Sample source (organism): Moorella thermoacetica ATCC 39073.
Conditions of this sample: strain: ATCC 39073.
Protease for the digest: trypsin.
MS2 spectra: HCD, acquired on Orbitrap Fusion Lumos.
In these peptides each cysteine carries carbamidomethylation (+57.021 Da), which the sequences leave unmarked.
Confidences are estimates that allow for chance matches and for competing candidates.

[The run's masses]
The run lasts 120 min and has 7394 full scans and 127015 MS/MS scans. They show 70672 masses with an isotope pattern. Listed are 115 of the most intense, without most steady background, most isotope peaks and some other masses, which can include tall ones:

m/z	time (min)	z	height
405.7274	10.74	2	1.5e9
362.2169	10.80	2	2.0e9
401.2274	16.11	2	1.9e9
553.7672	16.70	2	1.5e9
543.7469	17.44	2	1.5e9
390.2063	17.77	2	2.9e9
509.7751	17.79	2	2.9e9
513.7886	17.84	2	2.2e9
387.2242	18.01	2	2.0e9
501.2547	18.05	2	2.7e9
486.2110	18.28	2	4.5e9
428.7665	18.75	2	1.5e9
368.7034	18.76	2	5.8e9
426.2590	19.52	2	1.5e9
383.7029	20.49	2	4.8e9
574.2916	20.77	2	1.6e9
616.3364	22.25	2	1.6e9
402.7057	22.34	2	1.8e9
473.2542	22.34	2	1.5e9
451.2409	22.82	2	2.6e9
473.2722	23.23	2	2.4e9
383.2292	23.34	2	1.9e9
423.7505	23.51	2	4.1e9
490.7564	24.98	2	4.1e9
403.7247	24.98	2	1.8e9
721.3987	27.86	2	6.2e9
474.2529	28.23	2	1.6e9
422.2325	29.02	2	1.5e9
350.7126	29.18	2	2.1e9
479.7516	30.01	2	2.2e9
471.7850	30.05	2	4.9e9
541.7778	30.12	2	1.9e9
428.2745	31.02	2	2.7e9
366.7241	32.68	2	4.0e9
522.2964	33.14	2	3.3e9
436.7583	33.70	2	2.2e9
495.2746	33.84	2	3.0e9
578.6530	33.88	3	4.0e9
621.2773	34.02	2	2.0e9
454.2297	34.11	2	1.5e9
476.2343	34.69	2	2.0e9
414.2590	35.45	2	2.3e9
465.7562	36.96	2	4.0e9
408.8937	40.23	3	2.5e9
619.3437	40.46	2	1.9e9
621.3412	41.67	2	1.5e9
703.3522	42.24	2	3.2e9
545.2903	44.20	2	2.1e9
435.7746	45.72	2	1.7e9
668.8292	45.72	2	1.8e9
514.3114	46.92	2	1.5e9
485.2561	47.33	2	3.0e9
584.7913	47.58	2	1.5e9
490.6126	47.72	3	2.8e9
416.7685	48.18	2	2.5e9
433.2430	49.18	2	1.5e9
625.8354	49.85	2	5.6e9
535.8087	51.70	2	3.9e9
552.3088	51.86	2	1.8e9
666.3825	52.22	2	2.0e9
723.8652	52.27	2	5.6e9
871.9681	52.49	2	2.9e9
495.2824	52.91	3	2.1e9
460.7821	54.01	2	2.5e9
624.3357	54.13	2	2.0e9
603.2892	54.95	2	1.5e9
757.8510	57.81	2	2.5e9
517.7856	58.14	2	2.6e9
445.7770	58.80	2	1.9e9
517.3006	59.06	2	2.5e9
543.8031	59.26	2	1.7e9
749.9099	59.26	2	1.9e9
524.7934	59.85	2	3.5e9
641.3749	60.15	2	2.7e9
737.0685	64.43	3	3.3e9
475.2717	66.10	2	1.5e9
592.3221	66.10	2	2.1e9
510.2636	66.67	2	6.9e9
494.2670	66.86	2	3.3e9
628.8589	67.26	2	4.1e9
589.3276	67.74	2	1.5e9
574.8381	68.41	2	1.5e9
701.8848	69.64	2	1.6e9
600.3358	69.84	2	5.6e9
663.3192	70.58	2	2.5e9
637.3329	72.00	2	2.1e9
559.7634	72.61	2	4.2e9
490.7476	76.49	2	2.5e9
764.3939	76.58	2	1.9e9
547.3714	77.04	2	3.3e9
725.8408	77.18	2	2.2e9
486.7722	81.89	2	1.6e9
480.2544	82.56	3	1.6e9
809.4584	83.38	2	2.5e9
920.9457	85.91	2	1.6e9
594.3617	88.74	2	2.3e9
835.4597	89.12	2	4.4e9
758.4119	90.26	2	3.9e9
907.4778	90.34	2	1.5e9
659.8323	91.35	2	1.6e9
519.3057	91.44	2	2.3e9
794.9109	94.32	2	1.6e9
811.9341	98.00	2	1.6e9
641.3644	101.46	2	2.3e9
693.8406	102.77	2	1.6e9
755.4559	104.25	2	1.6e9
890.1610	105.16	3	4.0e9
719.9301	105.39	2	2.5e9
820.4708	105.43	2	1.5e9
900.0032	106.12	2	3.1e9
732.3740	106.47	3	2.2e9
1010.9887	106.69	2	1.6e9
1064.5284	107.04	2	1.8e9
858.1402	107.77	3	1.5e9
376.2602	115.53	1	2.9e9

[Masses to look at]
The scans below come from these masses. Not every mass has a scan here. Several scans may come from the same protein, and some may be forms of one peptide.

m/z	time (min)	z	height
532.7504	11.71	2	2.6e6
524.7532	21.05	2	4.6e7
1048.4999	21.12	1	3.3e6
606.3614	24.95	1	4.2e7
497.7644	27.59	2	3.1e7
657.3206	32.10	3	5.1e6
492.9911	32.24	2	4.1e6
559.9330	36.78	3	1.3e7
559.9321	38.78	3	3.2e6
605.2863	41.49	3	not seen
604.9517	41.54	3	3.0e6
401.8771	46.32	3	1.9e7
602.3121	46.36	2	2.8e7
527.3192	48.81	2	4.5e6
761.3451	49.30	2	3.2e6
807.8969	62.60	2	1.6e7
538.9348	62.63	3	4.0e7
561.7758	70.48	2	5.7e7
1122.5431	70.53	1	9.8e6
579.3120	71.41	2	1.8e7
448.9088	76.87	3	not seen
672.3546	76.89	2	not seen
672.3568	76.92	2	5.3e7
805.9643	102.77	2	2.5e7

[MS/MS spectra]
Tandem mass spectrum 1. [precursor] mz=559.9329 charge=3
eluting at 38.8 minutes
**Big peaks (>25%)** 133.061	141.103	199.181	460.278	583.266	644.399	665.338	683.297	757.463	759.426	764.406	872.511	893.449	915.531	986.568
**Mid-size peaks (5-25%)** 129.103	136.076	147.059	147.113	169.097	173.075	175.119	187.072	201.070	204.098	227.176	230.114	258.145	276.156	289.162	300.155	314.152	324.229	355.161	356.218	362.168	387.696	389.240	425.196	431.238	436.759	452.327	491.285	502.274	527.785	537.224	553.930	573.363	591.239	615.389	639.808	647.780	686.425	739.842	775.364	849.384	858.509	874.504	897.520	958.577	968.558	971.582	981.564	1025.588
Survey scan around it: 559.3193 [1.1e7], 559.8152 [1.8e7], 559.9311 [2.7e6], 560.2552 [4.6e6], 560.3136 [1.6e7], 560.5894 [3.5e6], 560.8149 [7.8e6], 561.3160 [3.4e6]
Interpreted peaks: {"175.12": "y1 +R", "387.70": "y6(2+)", "583.27": "y9(2+) +FED", "639.81": "y10(2+) +I", "775.36": "y13(2+) +DGV", "553.93": "precursor-H2O(3+)"}
Proposed sequence: QDGVIFEDQEADRR
ID confidence: 0.90
Likely also present: IIEVYAANAR/2 at m/z 560.31, with b2 227.18, b3 356.22, y4 431.24, y5 502.27, y6 665.34, y7 764.41, y8 893.45

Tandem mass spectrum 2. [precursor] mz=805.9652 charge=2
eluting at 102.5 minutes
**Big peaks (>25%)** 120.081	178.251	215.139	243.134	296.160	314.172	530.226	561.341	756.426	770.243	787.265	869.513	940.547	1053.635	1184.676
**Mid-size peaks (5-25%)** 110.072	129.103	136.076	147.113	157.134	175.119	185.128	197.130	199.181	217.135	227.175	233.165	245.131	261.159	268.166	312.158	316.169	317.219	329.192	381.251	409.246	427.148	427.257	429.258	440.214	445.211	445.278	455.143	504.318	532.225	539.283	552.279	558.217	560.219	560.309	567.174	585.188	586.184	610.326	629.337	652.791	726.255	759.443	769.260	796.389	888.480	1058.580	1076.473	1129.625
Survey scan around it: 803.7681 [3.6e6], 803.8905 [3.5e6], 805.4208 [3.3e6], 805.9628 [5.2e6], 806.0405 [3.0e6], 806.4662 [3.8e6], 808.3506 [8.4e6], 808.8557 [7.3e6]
Interpreted peaks: {"147.11": "y1 +K", "317.22": "y3 +VA", "445.28": "y4 +Q", "560.31": "y5 +D", "756.43": "y7 +PV", "869.51": "y8 +L", "940.55": "y9 +A", "1053.64": "y10 +L", "1184.68": "y11 +M", "243.13": "b2 +EI", "314.17": "b3 +A", "427.26": "b4 +I", "129.10": "y1-H2O", "296.16": "b3-H2O", "409.25": "b4-H2O", "215.14": "a2", "312.16": "internal PVD", "316.17": "internal AIM", "381.25": "internal ALPV", "440.21": "internal PVDQ", "539.28": "internal PVDQV"}
Proposed sequence: EIAIMLALPVDQVAK
ID confidence: 0.99

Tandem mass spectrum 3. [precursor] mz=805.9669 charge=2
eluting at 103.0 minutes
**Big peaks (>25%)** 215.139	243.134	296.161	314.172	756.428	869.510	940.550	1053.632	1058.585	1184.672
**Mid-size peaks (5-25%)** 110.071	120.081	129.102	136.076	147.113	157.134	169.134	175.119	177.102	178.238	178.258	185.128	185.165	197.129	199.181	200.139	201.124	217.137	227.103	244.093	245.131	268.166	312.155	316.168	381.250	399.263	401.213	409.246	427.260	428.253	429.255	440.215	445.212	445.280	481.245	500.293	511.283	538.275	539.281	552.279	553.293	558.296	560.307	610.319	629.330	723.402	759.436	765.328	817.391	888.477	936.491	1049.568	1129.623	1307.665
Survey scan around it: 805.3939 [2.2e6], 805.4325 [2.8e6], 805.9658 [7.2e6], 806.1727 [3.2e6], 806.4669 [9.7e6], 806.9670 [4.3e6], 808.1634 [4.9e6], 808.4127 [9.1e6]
Same precursor as scan 2 and at about the same time. The peaks in common include that scan's y1, y4, y5, y7, y8, y9, y10 and y11.
Interpreted peaks: {"147.11": "y1 +K", "445.28": "y4 +QVA", "560.31": "y5 +D", "756.43": "y7 +PV", "869.51": "y8 +L", "940.55": "y9 +A", "1053.63": "y10 +L", "1184.67": "y11 +M", "243.13": "b2 +EI", "314.17": "b3 +A", "427.26": "b4 +I", "558.30": "b5 +M", "129.10": "y1-H2O", "200.14": "y2-H2O", "201.12": "y2-NH3", "428.25": "y4-NH3", "296.16": "b3-H2O", "409.25": "b4-H2O", "215.14": "a2", "399.26": "a4", "157.13": "internal IA-CO", "169.13": "internal PV-CO", "185.13": "internal IA", "197.13": "internal PV", "217.14": "internal IM-CO", "244.09": "internal DQ", "245.13": "internal IM", "312.16": "internal PVD", "316.17": "internal AIM", "381.25": "internal ALPV", "429.26": "internal IAIM", "440.22": "internal PVDQ", "539.28": "internal PVDQV", "610.32": "internal PVDQVA"}
Proposed sequence: EIAIMLALPVDQVAK
ID confidence: 0.99

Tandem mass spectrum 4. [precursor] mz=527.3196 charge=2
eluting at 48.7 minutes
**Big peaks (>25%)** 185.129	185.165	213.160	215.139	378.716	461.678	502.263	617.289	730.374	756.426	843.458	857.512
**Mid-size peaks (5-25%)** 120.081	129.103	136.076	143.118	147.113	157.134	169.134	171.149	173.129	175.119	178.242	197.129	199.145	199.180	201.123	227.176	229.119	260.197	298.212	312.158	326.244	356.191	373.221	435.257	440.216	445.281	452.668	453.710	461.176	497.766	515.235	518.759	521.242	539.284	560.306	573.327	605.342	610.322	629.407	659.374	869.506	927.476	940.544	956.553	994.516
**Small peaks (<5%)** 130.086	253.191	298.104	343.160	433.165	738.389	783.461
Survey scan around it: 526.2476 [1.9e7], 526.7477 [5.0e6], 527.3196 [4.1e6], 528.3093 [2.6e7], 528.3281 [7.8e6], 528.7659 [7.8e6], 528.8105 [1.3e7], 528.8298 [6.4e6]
Against scan 2, this peptide measures about 557.29 Da lighter. Recurring here: scan 2's y1, y4, y5, y7, y8 and y9.
Interpreted peaks: {"147.11": "y1 +K", "445.28": "y4 +QVA", "560.31": "y5 +D", "659.37": "y6 +V", "756.43": "y7 +P", "378.72": "y7(2+)", "869.51": "y8 +L", "435.26": "y8(2+)", "940.54": "y9 +A", "185.13": "b2 +LA", "298.21": "b3 +L", "129.10": "y1-H2O", "130.09": "y1-NH3", "201.12": "y2-NH3", "157.13": "a2", "312.16": "internal PVD", "343.16": "internal VDQ", "440.22": "internal PVDQ", "539.28": "internal PVDQV", "610.32": "internal PVDQVA"}
Proposed sequence: LALPVDQVAK
ID confidence: 0.99

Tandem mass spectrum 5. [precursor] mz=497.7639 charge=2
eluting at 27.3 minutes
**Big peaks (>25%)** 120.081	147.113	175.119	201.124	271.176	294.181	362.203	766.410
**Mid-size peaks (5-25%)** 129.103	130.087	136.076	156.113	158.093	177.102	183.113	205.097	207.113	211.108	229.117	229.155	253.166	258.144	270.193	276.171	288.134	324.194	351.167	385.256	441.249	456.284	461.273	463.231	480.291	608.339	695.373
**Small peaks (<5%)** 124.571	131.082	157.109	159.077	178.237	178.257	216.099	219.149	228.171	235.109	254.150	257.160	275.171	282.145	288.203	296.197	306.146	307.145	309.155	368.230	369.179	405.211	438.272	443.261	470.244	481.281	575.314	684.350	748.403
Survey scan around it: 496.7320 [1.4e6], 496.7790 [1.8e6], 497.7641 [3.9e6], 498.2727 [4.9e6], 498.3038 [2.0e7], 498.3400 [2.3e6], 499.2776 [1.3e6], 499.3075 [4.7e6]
Interpreted peaks: {"147.11": "y1 +K", "275.17": "y2 +Q", "362.20": "y3 +S", "461.27": "y4 +V", "608.34": "y5 +F", "695.37": "y6 +S", "766.41": "y7 +A", "229.12": "b2 +EV", "129.10": "y1-H2O", "130.09": "y1-NH3", "257.16": "y2-H2O", "258.14": "y2-NH3", "443.26": "y4-H2O", "748.40": "y7-H2O", "211.11": "b2-H2O", "282.15": "b3-H2O", "369.18": "b4-H2O", "201.12": "a2", "288.13": "internal ASF-H2O", "306.15": "internal ASF", "405.21": "internal VASF", "120.08": "immonium F"}
Proposed sequence: EVASFVSQK
ID confidence: 0.99

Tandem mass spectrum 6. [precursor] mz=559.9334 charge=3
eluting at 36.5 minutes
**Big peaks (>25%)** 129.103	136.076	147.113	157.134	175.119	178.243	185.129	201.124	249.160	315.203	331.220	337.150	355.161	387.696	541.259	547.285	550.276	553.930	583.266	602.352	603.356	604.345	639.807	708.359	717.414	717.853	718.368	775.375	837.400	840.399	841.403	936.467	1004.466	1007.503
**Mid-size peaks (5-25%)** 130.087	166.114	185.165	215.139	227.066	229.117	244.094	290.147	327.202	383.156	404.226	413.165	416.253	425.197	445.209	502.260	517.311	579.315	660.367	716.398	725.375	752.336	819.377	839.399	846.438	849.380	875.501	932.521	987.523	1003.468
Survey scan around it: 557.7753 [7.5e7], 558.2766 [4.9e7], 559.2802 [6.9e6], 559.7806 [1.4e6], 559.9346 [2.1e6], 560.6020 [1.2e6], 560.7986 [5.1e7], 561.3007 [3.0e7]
The same precursor as scan 1, but 2 min earlier. Shared peaks include scan 1's y1, y6(2+), y9(2+), y10(2+) and y13(2+).
Interpreted peaks: {"175.12": "y1 +R", "331.22": "y2 +R", "166.11": "y2(2+)", "387.70": "y6(2+)", "445.21": "y7(2+) +D", "583.27": "y9(2+) +FE", "639.81": "y10(2+) +I", "717.85": "y12(2+) +GV", "775.38": "y13(2+) +D", "244.09": "b2 +QD", "752.34": "b13(2+)", "227.07": "b2-NH3", "383.16": "b4-NH3", "553.93": "precursor-H2O(3+)", "839.40": "precursor(2+)"}
Proposed sequence: QDGVIFEDQEADRR
ID confidence: 0.99
Likely also present: LAVEEYTPAK/2 at m/z 560.80, with y1 147.11, b2 185.13, y3 315.20, y4 416.25, y5 579.32, y6 708.36, y7 837.40, y8 936.47, y9 1007.50

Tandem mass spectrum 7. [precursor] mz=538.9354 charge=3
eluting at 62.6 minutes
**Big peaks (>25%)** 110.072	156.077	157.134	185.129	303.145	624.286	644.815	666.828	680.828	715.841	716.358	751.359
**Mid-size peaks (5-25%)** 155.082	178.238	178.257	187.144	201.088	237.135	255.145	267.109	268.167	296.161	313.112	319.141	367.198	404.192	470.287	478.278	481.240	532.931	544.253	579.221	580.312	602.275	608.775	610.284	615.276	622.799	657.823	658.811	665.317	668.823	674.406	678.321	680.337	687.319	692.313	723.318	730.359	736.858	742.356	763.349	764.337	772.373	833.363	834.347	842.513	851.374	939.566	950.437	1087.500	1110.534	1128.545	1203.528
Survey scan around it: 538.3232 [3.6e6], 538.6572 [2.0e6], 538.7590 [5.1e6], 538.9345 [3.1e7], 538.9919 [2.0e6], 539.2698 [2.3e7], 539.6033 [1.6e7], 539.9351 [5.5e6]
Interpreted peaks: {"303.15": "y2 +HF", "404.19": "y3 +T", "723.32": "y6 +STM", "851.37": "y7 +Q", "950.44": "y8 +V", "1087.50": "y9 +H", "544.25": "y9(2+)", "608.78": "y10(2+) +E", "665.32": "y11(2+) +L", "715.84": "y12(2+) +T", "751.36": "y13(2+) +A", "185.13": "b2 +LA", "833.36": "y7-H2O", "834.35": "y7-NH3", "742.36": "y13-H2O(2+)", "268.17": "b3-H2O", "716.36": "b13-H2O(2+)", "157.13": "a2", "532.93": "precursor-H2O(3+)", "237.14": "internal HV", "267.11": "internal EH", "481.24": "internal TLEH", "110.07": "immonium H"}
Proposed sequence: LATLEHVQSTMTHF
ID confidence: 0.99

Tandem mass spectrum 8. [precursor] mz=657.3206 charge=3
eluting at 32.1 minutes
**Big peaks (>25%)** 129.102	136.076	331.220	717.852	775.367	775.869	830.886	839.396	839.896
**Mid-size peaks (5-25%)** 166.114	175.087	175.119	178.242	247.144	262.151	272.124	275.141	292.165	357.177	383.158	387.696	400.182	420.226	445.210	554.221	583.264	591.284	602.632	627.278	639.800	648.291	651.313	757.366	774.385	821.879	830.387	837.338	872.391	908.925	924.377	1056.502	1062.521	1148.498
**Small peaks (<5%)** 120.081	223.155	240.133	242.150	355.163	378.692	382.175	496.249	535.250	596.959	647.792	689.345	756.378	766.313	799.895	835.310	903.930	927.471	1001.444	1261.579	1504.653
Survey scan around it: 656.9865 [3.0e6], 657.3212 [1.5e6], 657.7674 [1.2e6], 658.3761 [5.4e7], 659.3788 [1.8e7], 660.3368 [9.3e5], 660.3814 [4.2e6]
Interpreted peaks: {"175.12": "y1 +R", "331.22": "y2 +R", "166.11": "y2(2+)", "774.39": "y6", "387.70": "y6(2+)", "445.21": "y7(2+) +D", "583.26": "y9(2+) +FE", "689.35": "y11(2+) +VI", "717.85": "y12(2+) +G", "775.37": "y13(2+) +D", "839.40": "y14(2+) +Q", "602.63": "y15(3+) +K", "292.17": "b2 +YK", "420.23": "b3 +Q", "535.25": "b4 +D", "756.38": "y6-H2O", "757.37": "y6-NH3", "378.69": "y6-H2O(2+)", "872.39": "y7-NH3", "1148.50": "y9-NH3", "1261.58": "y10-NH3", "830.39": "y14-H2O(2+)", "830.89": "y14-NH3(2+)", "275.14": "b2-NH3", "1062.52": "b9-H2O", "651.31": "precursor-NH3(3+)", "272.12": "internal DGV", "400.18": "internal QDGV", "120.08": "immonium F", "136.08": "immonium Y", "775.87": "y13(2+) isotope", "839.90": "y14(2+) isotope"}
Proposed sequence: YKQDGVIFEDQEADRR as its M+1 isotope
ID confidence: 0.99

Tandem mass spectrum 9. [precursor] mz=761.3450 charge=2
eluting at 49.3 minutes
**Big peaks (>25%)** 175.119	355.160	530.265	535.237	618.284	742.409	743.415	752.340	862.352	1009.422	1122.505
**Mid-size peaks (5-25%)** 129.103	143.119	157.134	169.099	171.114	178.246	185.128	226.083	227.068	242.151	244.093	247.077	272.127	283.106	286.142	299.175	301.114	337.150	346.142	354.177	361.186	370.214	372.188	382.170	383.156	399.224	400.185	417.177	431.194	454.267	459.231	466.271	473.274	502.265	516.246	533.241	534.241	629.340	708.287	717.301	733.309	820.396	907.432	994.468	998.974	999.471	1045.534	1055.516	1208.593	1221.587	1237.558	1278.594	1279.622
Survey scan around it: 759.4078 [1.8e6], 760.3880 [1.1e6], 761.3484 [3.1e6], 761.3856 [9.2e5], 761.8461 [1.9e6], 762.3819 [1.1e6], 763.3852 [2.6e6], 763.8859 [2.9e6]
Interpreted peaks: {"175.12": "y1 +R", "361.19": "y3 +AD", "618.28": "y5 +QE", "733.31": "y6 +D", "862.35": "y7 +E", "1009.42": "y8 +F", "1122.51": "y9 +I", "1278.59": "y11 +GV", "244.09": "b2 +QD", "301.11": "b3 +G", "400.19": "b4 +V", "226.08": "b2-H2O", "227.07": "b2-NH3", "283.11": "b3-H2O", "382.17": "b4-H2O", "383.16": "b4-NH3", "372.19": "a4", "752.34": "precursor-H2O(2+)"}
Proposed sequence: QDGVIFEDQEADR
ID confidence: 0.99

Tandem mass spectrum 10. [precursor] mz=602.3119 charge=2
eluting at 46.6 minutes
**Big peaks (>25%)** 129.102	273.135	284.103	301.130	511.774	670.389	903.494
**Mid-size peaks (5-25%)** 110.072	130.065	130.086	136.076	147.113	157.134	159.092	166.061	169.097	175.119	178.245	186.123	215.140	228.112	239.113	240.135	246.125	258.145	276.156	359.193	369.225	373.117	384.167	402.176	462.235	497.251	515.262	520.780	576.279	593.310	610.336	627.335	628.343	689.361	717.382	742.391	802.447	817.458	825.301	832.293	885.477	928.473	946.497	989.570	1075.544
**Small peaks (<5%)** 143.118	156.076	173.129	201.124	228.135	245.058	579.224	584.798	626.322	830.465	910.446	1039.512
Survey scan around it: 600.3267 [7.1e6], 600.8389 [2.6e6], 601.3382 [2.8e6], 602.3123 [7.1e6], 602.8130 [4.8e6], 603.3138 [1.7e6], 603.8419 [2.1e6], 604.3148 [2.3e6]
Interpreted peaks: {"147.11": "y1 +K", "276.16": "y2 +E", "462.24": "y3 +W", "576.28": "y4 +N", "689.36": "y5 +I", "802.45": "y6 +L", "903.49": "y7 +T", "520.78": "y8(2+) +H", "301.13": "b2 +YH", "402.18": "b3 +T", "515.26": "b4 +L", "628.34": "b5 +I", "742.39": "b6 +N", "928.47": "b7 +W", "129.10": "y1-H2O", "130.09": "y1-NH3", "258.15": "y2-H2O", "885.48": "y7-H2O", "511.77": "y8-H2O(2+)", "384.17": "b3-H2O", "497.25": "b4-H2O", "610.34": "b5-H2O", "273.14": "a2", "593.31": "precursor-H2O(2+)", "215.14": "internal TL", "228.14": "internal IN", "239.11": "internal HT", "110.07": "immonium H", "136.08": "immonium Y", "159.09": "immonium W"}
Proposed sequence: YHTLINWEK
ID confidence: 0.99

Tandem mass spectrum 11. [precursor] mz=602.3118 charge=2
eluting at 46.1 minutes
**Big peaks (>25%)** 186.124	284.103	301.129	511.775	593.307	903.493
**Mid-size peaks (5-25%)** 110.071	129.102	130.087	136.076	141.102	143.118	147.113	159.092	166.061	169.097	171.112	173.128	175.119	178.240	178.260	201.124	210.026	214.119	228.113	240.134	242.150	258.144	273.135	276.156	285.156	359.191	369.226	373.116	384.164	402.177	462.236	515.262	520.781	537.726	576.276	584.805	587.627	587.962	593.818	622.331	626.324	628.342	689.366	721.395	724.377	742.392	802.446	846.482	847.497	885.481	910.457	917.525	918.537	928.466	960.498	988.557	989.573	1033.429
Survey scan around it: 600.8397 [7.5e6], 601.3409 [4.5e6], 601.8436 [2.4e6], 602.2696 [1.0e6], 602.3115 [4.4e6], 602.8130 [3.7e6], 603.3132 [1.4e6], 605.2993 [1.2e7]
The same precursor as scan 10 and at about the same time. The peaks in common include that scan's y1, y2, y3, y4, y5, y6, y7 and y8(2+).
Interpreted peaks: {"147.11": "y1 +K", "276.16": "y2 +E", "462.24": "y3 +W", "576.28": "y4 +N", "689.37": "y5 +I", "802.45": "y6 +L", "903.49": "y7 +T", "520.78": "y8(2+) +H", "301.13": "b2 +YH", "402.18": "b3 +T", "515.26": "b4 +L", "628.34": "b5 +I", "742.39": "b6 +N", "928.47": "b7 +W", "129.10": "y1-H2O", "130.09": "y1-NH3", "258.14": "y2-H2O", "885.48": "y7-H2O", "511.78": "y8-H2O(2+)", "384.16": "b3-H2O", "724.38": "b6-H2O", "910.46": "b7-H2O", "273.14": "a2", "593.31": "precursor-H2O(2+)", "110.07": "immonium H", "136.08": "immonium Y", "159.09": "immonium W"}
Proposed sequence: YHTLINWEK
ID confidence: 0.99

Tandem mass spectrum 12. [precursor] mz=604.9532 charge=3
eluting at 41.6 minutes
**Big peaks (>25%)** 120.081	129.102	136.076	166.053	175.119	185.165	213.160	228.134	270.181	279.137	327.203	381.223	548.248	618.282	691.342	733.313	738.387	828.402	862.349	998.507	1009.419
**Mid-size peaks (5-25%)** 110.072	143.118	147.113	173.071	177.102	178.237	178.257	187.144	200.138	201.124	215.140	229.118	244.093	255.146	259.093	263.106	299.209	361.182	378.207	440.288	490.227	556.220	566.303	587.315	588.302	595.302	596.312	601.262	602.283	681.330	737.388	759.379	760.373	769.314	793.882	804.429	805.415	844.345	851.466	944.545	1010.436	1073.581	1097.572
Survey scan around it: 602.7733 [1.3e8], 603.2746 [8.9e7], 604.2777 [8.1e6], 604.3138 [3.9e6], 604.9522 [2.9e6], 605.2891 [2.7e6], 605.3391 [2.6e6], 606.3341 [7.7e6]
Relative to scan 9, this peptide measures about 291.16 Da heavier. Shared peaks include scan 9's y1, y3, y5, y6, y7 and y8. Shifted by that mass: scan 9's b4 to 691.34 (b6 here).
Interpreted peaks: {"175.12": "y1 +R", "361.18": "y3 +AD", "490.23": "y4 +E", "618.28": "y5 +Q", "733.31": "y6 +D", "862.35": "y7 +E", "1009.42": "y8 +F", "691.34": "b6", "804.43": "b7 +I", "601.26": "y5-NH3", "844.35": "y7-H2O", "602.28": "y10-H2O(2+)", "270.18": "internal GVI", "120.08": "immonium F", "136.08": "immonium Y"}
Proposed sequence: YKQDGVIFEDQEADR
ID confidence: 0.99

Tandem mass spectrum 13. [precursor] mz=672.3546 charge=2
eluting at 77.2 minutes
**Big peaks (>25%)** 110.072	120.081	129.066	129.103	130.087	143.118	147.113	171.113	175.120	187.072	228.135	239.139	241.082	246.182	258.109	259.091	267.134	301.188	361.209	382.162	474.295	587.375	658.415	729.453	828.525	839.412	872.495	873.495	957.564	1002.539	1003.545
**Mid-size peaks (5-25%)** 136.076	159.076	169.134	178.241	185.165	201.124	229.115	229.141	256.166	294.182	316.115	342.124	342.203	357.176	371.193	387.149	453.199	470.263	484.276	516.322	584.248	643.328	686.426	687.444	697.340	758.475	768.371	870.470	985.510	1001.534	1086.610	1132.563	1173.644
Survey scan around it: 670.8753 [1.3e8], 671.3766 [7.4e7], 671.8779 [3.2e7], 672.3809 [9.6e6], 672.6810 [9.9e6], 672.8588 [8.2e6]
Interpreted peaks: {"147.11": "y1 +K", "246.18": "y2 +V", "361.21": "y3 +D", "474.30": "y4 +I", "587.38": "y5 +L", "658.42": "y6 +A", "729.45": "y7 +A", "828.53": "y8 +V", "957.56": "y9 +E", "1086.61": "y10 +E", "129.07": "b2 +AG", "258.11": "b3 +E", "387.15": "b4 +E", "129.10": "y1-H2O", "130.09": "y1-NH3", "256.17": "internal AAL", "316.12": "internal GEE", "342.20": "internal LID", "371.19": "internal EVAA"}
Proposed sequence: AGEEEVAALIDVK
ID confidence: 0.99

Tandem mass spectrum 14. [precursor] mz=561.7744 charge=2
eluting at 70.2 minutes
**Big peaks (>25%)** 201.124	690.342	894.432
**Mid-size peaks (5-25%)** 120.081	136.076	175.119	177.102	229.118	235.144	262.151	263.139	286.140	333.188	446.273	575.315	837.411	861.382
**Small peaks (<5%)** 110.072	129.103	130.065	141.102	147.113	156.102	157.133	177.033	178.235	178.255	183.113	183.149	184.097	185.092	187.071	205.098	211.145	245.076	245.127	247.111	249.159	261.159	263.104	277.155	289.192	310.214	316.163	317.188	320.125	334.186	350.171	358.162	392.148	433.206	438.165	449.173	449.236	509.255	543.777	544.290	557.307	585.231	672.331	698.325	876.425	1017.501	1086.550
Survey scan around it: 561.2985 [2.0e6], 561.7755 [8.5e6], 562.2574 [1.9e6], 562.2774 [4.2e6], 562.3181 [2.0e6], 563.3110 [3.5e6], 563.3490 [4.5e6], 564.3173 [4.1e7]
Interpreted peaks: {"175.12": "y1 +R", "262.15": "y2 +S", "333.19": "y3 +A", "446.27": "y4 +I", "575.32": "y5 +E", "690.34": "y6 +D", "837.41": "y7 +F", "894.43": "y8 +G", "229.12": "b2 +DL", "286.14": "b3 +G", "433.21": "b4 +F", "245.13": "y2-NH3", "316.16": "y3-NH3", "557.31": "y5-H2O", "672.33": "y6-H2O", "876.43": "y8-H2O", "201.12": "a2", "177.10": "internal GF-CO", "205.10": "internal GF", "245.08": "internal DE", "263.10": "internal FD", "320.13": "internal GFD", "358.16": "internal DEI", "392.15": "internal FDE", "120.08": "immonium F"}
Proposed sequence: DLGFDEIASR
ID confidence: 0.99

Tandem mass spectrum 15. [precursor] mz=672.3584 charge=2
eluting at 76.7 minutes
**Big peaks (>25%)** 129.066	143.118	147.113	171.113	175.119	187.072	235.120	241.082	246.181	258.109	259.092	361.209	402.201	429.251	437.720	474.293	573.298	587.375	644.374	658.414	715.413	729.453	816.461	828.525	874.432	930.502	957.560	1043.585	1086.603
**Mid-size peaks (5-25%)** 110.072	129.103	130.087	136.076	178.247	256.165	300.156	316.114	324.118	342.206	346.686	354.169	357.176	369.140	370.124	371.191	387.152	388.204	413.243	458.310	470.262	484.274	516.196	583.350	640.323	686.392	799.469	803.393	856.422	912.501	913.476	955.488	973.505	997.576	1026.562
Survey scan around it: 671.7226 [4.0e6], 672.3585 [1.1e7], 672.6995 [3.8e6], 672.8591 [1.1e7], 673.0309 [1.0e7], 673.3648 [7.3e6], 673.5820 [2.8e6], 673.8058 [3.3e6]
The same precursor as scan 13 and at about the same time. Recurring here: that scan's y3, y4, y5, y6, y7, y8, y9 and y10.
Interpreted peaks: {"147.11": "y1 +K", "246.18": "y2 +V", "361.21": "y3 +D", "474.29": "y4 +I", "587.38": "y5 +L", "658.41": "y6 +A", "729.45": "y7 +A", "828.53": "y8 +V", "957.56": "y9 +E", "1086.60": "y10 +E", "129.07": "b2 +AG", "258.11": "b3 +E", "387.15": "b4 +E", "516.20": "b5 +E", "129.10": "y1-H2O", "130.09": "y1-NH3", "369.14": "b4-H2O", "256.17": "internal AAL", "300.16": "internal EVA", "316.11": "internal GEE", "371.19": "internal EVAA", "413.24": "internal ALID"}
Proposed sequence: AGEEEVAALIDVK
ID confidence: 0.99
Likely also present: HPHVFGQAVLNTAGEVLAR/3 at m/z 672.70, with y1 175.12, b2 235.12, y4 458.31, y6 644.37, y7 715.41, b7 803.39, y8 816.46, b8 874.43, y9 930.50, b9 973.51, y10 1043.59

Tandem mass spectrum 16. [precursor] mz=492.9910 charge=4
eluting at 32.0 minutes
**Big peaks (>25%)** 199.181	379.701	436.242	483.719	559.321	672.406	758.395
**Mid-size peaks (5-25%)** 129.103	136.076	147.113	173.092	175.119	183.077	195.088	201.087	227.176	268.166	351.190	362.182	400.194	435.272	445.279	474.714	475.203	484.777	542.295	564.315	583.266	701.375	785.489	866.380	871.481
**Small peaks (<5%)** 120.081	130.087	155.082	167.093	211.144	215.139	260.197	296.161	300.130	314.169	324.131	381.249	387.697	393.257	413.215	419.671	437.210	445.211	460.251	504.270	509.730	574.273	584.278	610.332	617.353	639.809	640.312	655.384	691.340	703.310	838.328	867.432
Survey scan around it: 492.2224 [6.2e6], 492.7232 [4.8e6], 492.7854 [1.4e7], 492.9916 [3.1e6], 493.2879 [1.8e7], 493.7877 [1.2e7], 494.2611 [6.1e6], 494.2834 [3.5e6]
Compared with scan 6, the neutral mass is about 291.16 Da heavier. The peaks in common include scan 6's y1, y6(2+), y7(2+), y9(2+) and y10(2+).
Interpreted peaks: {"175.12": "y1 +R", "387.70": "y6(2+)", "445.21": "y7(2+) +D", "509.73": "y8(2+) +E", "583.27": "y9(2+) +F", "639.81": "y10(2+) +I", "691.34": "b6", "120.08": "immonium F", "136.08": "immonium Y", "640.31": "y10(2+) isotope"}
Proposed sequence: YKQDGVIFEDQEADRR
ID confidence: 0.85
Likely also present: EAIINGQLK/2 at m/z 493.29, with y1 147.11, b2 201.09, y2 260.20, b3 314.17, y4 445.28, y5 559.32, y6 672.41, y7 785.49

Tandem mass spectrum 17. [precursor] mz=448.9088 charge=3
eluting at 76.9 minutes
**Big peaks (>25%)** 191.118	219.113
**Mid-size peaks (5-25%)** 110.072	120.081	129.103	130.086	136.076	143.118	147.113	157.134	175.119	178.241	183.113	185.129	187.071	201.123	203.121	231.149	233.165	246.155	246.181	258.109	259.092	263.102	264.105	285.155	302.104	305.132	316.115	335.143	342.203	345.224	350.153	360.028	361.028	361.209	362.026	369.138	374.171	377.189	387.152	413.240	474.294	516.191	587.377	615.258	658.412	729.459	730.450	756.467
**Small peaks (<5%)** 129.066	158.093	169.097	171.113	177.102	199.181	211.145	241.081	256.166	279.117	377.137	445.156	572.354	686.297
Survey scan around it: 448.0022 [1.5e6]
Interpreted peaks: {"147.11": "y1 +K", "246.18": "y2 +V", "361.21": "y3 +D", "474.29": "y4 +I", "587.38": "y5 +L", "658.41": "y6 +A", "729.46": "y7 +A", "129.07": "b2 +AG", "258.11": "b3 +E", "387.15": "b4 +E", "516.19": "b5 +E", "615.26": "b6 +V", "686.30": "b7 +A", "129.10": "y1-H2O", "130.09": "y1-NH3", "369.14": "b4-H2O", "256.17": "internal AAL", "316.12": "internal GEE", "342.20": "internal LID", "413.24": "internal ALID", "445.16": "internal GEEE"}
Proposed sequence: AGEEEVAALIDVK as its M+1 isotope
ID confidence: 0.99

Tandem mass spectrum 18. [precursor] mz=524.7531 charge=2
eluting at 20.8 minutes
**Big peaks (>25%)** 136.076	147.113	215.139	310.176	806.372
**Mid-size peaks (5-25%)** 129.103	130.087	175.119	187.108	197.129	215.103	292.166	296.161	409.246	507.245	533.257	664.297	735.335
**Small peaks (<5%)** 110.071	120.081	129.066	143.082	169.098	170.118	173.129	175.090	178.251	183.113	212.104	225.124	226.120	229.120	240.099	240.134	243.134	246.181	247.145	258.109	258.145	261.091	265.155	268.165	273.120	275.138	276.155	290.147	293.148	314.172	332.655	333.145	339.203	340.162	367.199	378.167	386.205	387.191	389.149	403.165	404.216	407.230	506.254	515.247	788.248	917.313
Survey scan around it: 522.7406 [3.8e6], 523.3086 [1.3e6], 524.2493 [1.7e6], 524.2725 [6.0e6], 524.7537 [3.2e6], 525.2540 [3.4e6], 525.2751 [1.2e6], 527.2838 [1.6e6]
Interpreted peaks: {"147.11": "y1 +K", "276.16": "y2 +E", "404.22": "y3 +Q", "533.26": "y4 +E", "664.30": "y5 +M", "332.66": "y5(2+)", "735.34": "y6 +A", "806.37": "y7 +A", "243.13": "b2 +EI", "314.17": "b3 +A", "129.10": "y1-H2O", "130.09": "y1-NH3", "258.15": "y2-H2O", "386.21": "y3-H2O", "387.19": "y3-NH3", "515.25": "y4-H2O", "225.12": "b2-H2O", "296.16": "b3-H2O", "367.20": "b4-H2O", "215.14": "a2", "389.15": "internal MEQ", "403.17": "internal AAME"}
Proposed sequence: EIAAMEQEK
ID confidence: 0.99

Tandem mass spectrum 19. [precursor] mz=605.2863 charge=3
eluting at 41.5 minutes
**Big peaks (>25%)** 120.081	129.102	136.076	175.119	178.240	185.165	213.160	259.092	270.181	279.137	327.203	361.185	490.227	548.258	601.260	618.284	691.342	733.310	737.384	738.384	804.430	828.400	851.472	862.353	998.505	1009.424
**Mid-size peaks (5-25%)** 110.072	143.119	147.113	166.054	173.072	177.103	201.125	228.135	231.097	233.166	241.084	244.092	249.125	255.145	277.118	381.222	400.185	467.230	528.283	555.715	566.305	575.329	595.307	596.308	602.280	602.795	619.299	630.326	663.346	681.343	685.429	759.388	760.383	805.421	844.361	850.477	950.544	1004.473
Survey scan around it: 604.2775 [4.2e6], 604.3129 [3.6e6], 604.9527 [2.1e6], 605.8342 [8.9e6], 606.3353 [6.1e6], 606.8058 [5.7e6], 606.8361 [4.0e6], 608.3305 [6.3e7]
Interpreted peaks: {"175.12": "y1 +R", "361.19": "y3 +AD", "490.23": "y4 +E", "618.28": "y5 +Q", "733.31": "y6 +D", "862.35": "y7 +E", "1009.42": "y8 +F", "691.34": "b6", "804.43": "b7 +I", "601.26": "y5-NH3", "602.28": "y10-H2O(2+)", "663.35": "a6", "270.18": "internal GVI", "400.19": "internal QDGV", "120.08": "immonium F", "136.08": "immonium Y"}
Proposed sequence: YKQDGVIFEDQEADR as its M+1 isotope
ID confidence: 0.99

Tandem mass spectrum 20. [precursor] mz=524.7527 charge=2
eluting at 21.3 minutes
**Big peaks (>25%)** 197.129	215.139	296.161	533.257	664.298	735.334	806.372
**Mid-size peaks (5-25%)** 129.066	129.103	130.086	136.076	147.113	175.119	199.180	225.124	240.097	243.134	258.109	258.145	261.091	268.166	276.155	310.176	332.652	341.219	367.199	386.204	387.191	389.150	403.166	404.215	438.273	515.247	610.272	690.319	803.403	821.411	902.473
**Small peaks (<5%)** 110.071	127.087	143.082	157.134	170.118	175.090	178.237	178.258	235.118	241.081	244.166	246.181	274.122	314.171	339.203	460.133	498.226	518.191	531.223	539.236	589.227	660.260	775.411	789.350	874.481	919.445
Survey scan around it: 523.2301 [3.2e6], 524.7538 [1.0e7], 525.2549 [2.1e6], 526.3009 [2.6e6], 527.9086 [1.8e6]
Same precursor as scan 18 and at about the same time. Shared peaks include scan 18's y1, y2, y3, y4, y5, y5(2+), y6 and y7.
Interpreted peaks: {"147.11": "y1 +K", "276.16": "y2 +E", "404.22": "y3 +Q", "533.26": "y4 +E", "664.30": "y5 +M", "332.65": "y5(2+)", "735.33": "y6 +A", "806.37": "y7 +A", "243.13": "b2 +EI", "314.17": "b3 +A", "129.10": "y1-H2O", "130.09": "y1-NH3", "258.15": "y2-H2O", "386.20": "y3-H2O", "387.19": "y3-NH3", "515.25": "y4-H2O", "789.35": "y7-NH3", "225.12": "b2-H2O", "296.16": "b3-H2O", "367.20": "b4-H2O", "215.14": "a2", "143.08": "internal AA", "240.10": "internal EQ-H2O", "258.11": "internal EQ", "261.09": "internal ME", "274.12": "internal AAM", "389.15": "internal MEQ", "403.17": "internal AAME", "518.19": "internal MEQE"}
Proposed sequence: EIAAMEQEK
ID confidence: 0.99

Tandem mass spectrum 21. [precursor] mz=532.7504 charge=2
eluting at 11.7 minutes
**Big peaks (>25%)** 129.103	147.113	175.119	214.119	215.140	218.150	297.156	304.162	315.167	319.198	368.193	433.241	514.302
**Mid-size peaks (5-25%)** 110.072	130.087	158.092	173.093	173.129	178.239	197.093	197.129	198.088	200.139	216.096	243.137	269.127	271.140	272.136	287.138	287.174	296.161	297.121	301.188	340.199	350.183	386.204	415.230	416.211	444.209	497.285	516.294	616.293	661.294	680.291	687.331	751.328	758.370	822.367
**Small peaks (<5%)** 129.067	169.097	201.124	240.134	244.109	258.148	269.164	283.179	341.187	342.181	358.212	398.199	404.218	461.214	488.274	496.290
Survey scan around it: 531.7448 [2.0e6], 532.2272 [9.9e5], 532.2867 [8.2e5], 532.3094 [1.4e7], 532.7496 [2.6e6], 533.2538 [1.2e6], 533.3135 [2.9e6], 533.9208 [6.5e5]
Against scan 18, this peptide measures about 15.99 Da heavier. Recurring here: that scan's b2, y1 and y3. Shifted by that mass: that scan's y5 to 680.29, y6 to 751.33, y7 to 822.37.
Interpreted peaks: {"147.11": "y1 +K", "404.22": "y3 +QE", "680.29": "y5 +M[+15.9949]E", "751.33": "y6 +A", "822.37": "y7 +A", "243.14": "b2 +EI", "661.29": "b6", "129.10": "y1-H2O", "130.09": "y1-NH3", "258.15": "y2-H2O", "386.20": "y3-H2O", "616.29": "y5-CH4SO", "687.33": "y6-CH4SO", "758.37": "y7-CH4SO", "296.16": "b3-H2O", "215.14": "a2"}
Proposed sequence: EIAAM[+15.9949]EQEK
ID confidence: 0.99

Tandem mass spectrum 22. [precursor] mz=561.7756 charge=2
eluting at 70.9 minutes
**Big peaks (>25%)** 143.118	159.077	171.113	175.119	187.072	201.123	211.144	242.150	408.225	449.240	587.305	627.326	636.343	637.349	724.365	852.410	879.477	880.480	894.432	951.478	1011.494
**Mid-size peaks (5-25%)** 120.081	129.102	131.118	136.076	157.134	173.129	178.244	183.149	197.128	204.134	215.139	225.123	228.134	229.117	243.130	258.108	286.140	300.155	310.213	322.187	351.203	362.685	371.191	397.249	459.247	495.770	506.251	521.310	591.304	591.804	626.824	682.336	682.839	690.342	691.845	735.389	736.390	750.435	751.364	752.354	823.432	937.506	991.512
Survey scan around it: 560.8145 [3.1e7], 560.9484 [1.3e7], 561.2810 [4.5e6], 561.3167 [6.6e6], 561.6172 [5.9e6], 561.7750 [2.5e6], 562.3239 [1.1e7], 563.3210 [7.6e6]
Same precursor as scan 14. Shared peaks include scan 14's b2, b3, y1, y6 and y8.
Interpreted peaks: {"175.12": "y1 +R", "690.34": "y6", "894.43": "y8 +GF", "229.12": "b2 +DL", "286.14": "b3 +G", "201.12": "a2", "120.08": "immonium F"}
Proposed sequence: DLGFDEIASR
ID confidence: 0.90
Likely also present: DAIEAGIGMVHQHFR/3 at m/z 560.95, with b2 187.07, b3 300.16, y2 322.19, y3 459.25, y4 587.31, y5 724.37, y6 823.43, y8 1011.49

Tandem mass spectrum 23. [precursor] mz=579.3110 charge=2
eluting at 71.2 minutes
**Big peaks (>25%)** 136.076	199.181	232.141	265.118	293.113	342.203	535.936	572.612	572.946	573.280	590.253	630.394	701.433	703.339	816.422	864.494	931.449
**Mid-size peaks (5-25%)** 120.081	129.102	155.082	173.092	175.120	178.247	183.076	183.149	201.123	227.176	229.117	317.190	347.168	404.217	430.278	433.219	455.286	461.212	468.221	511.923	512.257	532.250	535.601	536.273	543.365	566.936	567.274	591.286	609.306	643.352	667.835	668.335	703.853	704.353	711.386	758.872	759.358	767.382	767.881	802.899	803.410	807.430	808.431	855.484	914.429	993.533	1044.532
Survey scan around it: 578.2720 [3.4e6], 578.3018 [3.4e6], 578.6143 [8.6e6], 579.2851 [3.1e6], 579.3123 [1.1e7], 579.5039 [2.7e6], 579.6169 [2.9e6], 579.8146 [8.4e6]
Interpreted peaks: {"175.12": "y1 +R", "232.14": "y2 +G", "347.17": "y3 +N[+0.9840]", "461.21": "y4 +N", "590.25": "y5 +E", "703.34": "y6 +L", "816.42": "y7 +L", "931.45": "y8 +D", "1044.53": "y9 +L", "227.18": "b2 +IL", "342.20": "b3 +D", "455.29": "b4 +L", "914.43": "y8-NH3", "199.18": "a2"}
Proposed sequence: ILDLLENN[+0.9840]GR
ID confidence: 0.99

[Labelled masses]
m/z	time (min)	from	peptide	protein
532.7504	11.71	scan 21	EIAAM[+15.9949]EQEK	Transcriptional regulator, AsnC family (Q2RJ86)
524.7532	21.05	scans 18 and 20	EIAAMEQEK	Transcriptional regulator, AsnC family (Q2RJ86)
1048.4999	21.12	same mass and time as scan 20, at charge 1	EIAAMEQEK	Transcriptional regulator, AsnC family (Q2RJ86)
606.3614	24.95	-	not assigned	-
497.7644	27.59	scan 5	EVASFVSQK	Transcriptional regulator, AsnC family (Q2RJ86)
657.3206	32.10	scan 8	YKQDGVIFEDQEADRR as its M+1 isotope	Transcriptional regulator, AsnC family (Q2RJ86)
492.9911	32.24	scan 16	YKQDGVIFEDQEADRR	Transcriptional regulator, AsnC family (Q2RJ86)
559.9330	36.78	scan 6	QDGVIFEDQEADRR	Transcriptional regulator, AsnC family (Q2RJ86)
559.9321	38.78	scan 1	QDGVIFEDQEADRR	Transcriptional regulator, AsnC family (Q2RJ86)
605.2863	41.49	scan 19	YKQDGVIFEDQEADR as its M+1 isotope	Transcriptional regulator, AsnC family (Q2RJ86)
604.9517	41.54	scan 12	YKQDGVIFEDQEADR	Transcriptional regulator, AsnC family (Q2RJ86)
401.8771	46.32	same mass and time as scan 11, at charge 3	YHTLINWEK	Transcriptional regulator, AsnC family (Q2RJ86)
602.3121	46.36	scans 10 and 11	YHTLINWEK	Transcriptional regulator, AsnC family (Q2RJ86)
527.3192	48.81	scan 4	LALPVDQVAK	Transcriptional regulator, AsnC family (Q2RJ86)
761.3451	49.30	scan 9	QDGVIFEDQEADR	Transcriptional regulator, AsnC family (Q2RJ86)
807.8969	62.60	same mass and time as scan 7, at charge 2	LATLEHVQSTMTHF	Transcriptional regulator, AsnC family (Q2RJ86)
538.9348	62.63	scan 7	LATLEHVQSTMTHF	Transcriptional regulator, AsnC family (Q2RJ86)
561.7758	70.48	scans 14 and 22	DLGFDEIASR	Transcriptional regulator, AsnC family (Q2RJ86)
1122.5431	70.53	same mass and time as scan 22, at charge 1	DLGFDEIASR	Transcriptional regulator, AsnC family (Q2RJ86)
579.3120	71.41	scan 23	ILDLLENN[+0.9840]GR	Transcriptional regulator, AsnC family (Q2RJ86)
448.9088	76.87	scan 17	AGEEEVAALIDVK as its M+1 isotope	Transcriptional regulator, AsnC family (Q2RJ86)
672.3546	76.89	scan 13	AGEEEVAALIDVK	Transcriptional regulator, AsnC family (Q2RJ86)
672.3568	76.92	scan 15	AGEEEVAALIDVK	Transcriptional regulator, AsnC family (Q2RJ86)
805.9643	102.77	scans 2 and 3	EIAIMLALPVDQVAK	Transcriptional regulator, AsnC family (Q2RJ86)

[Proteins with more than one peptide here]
- Scans 1, 2, 3, 4, 5, 6, 7, 8, 9, 10, 11, 12, 13, 14, 15, 16, 17, 18, 19, 20, 21, 22 and 23: 13 peptides of Transcriptional regulator, AsnC family (Moth_1189, Q2RJ86). These scans cover residues 12-21, 26-49, 54-75, 81-90, 120-142 and 147-162 of its 167 residues.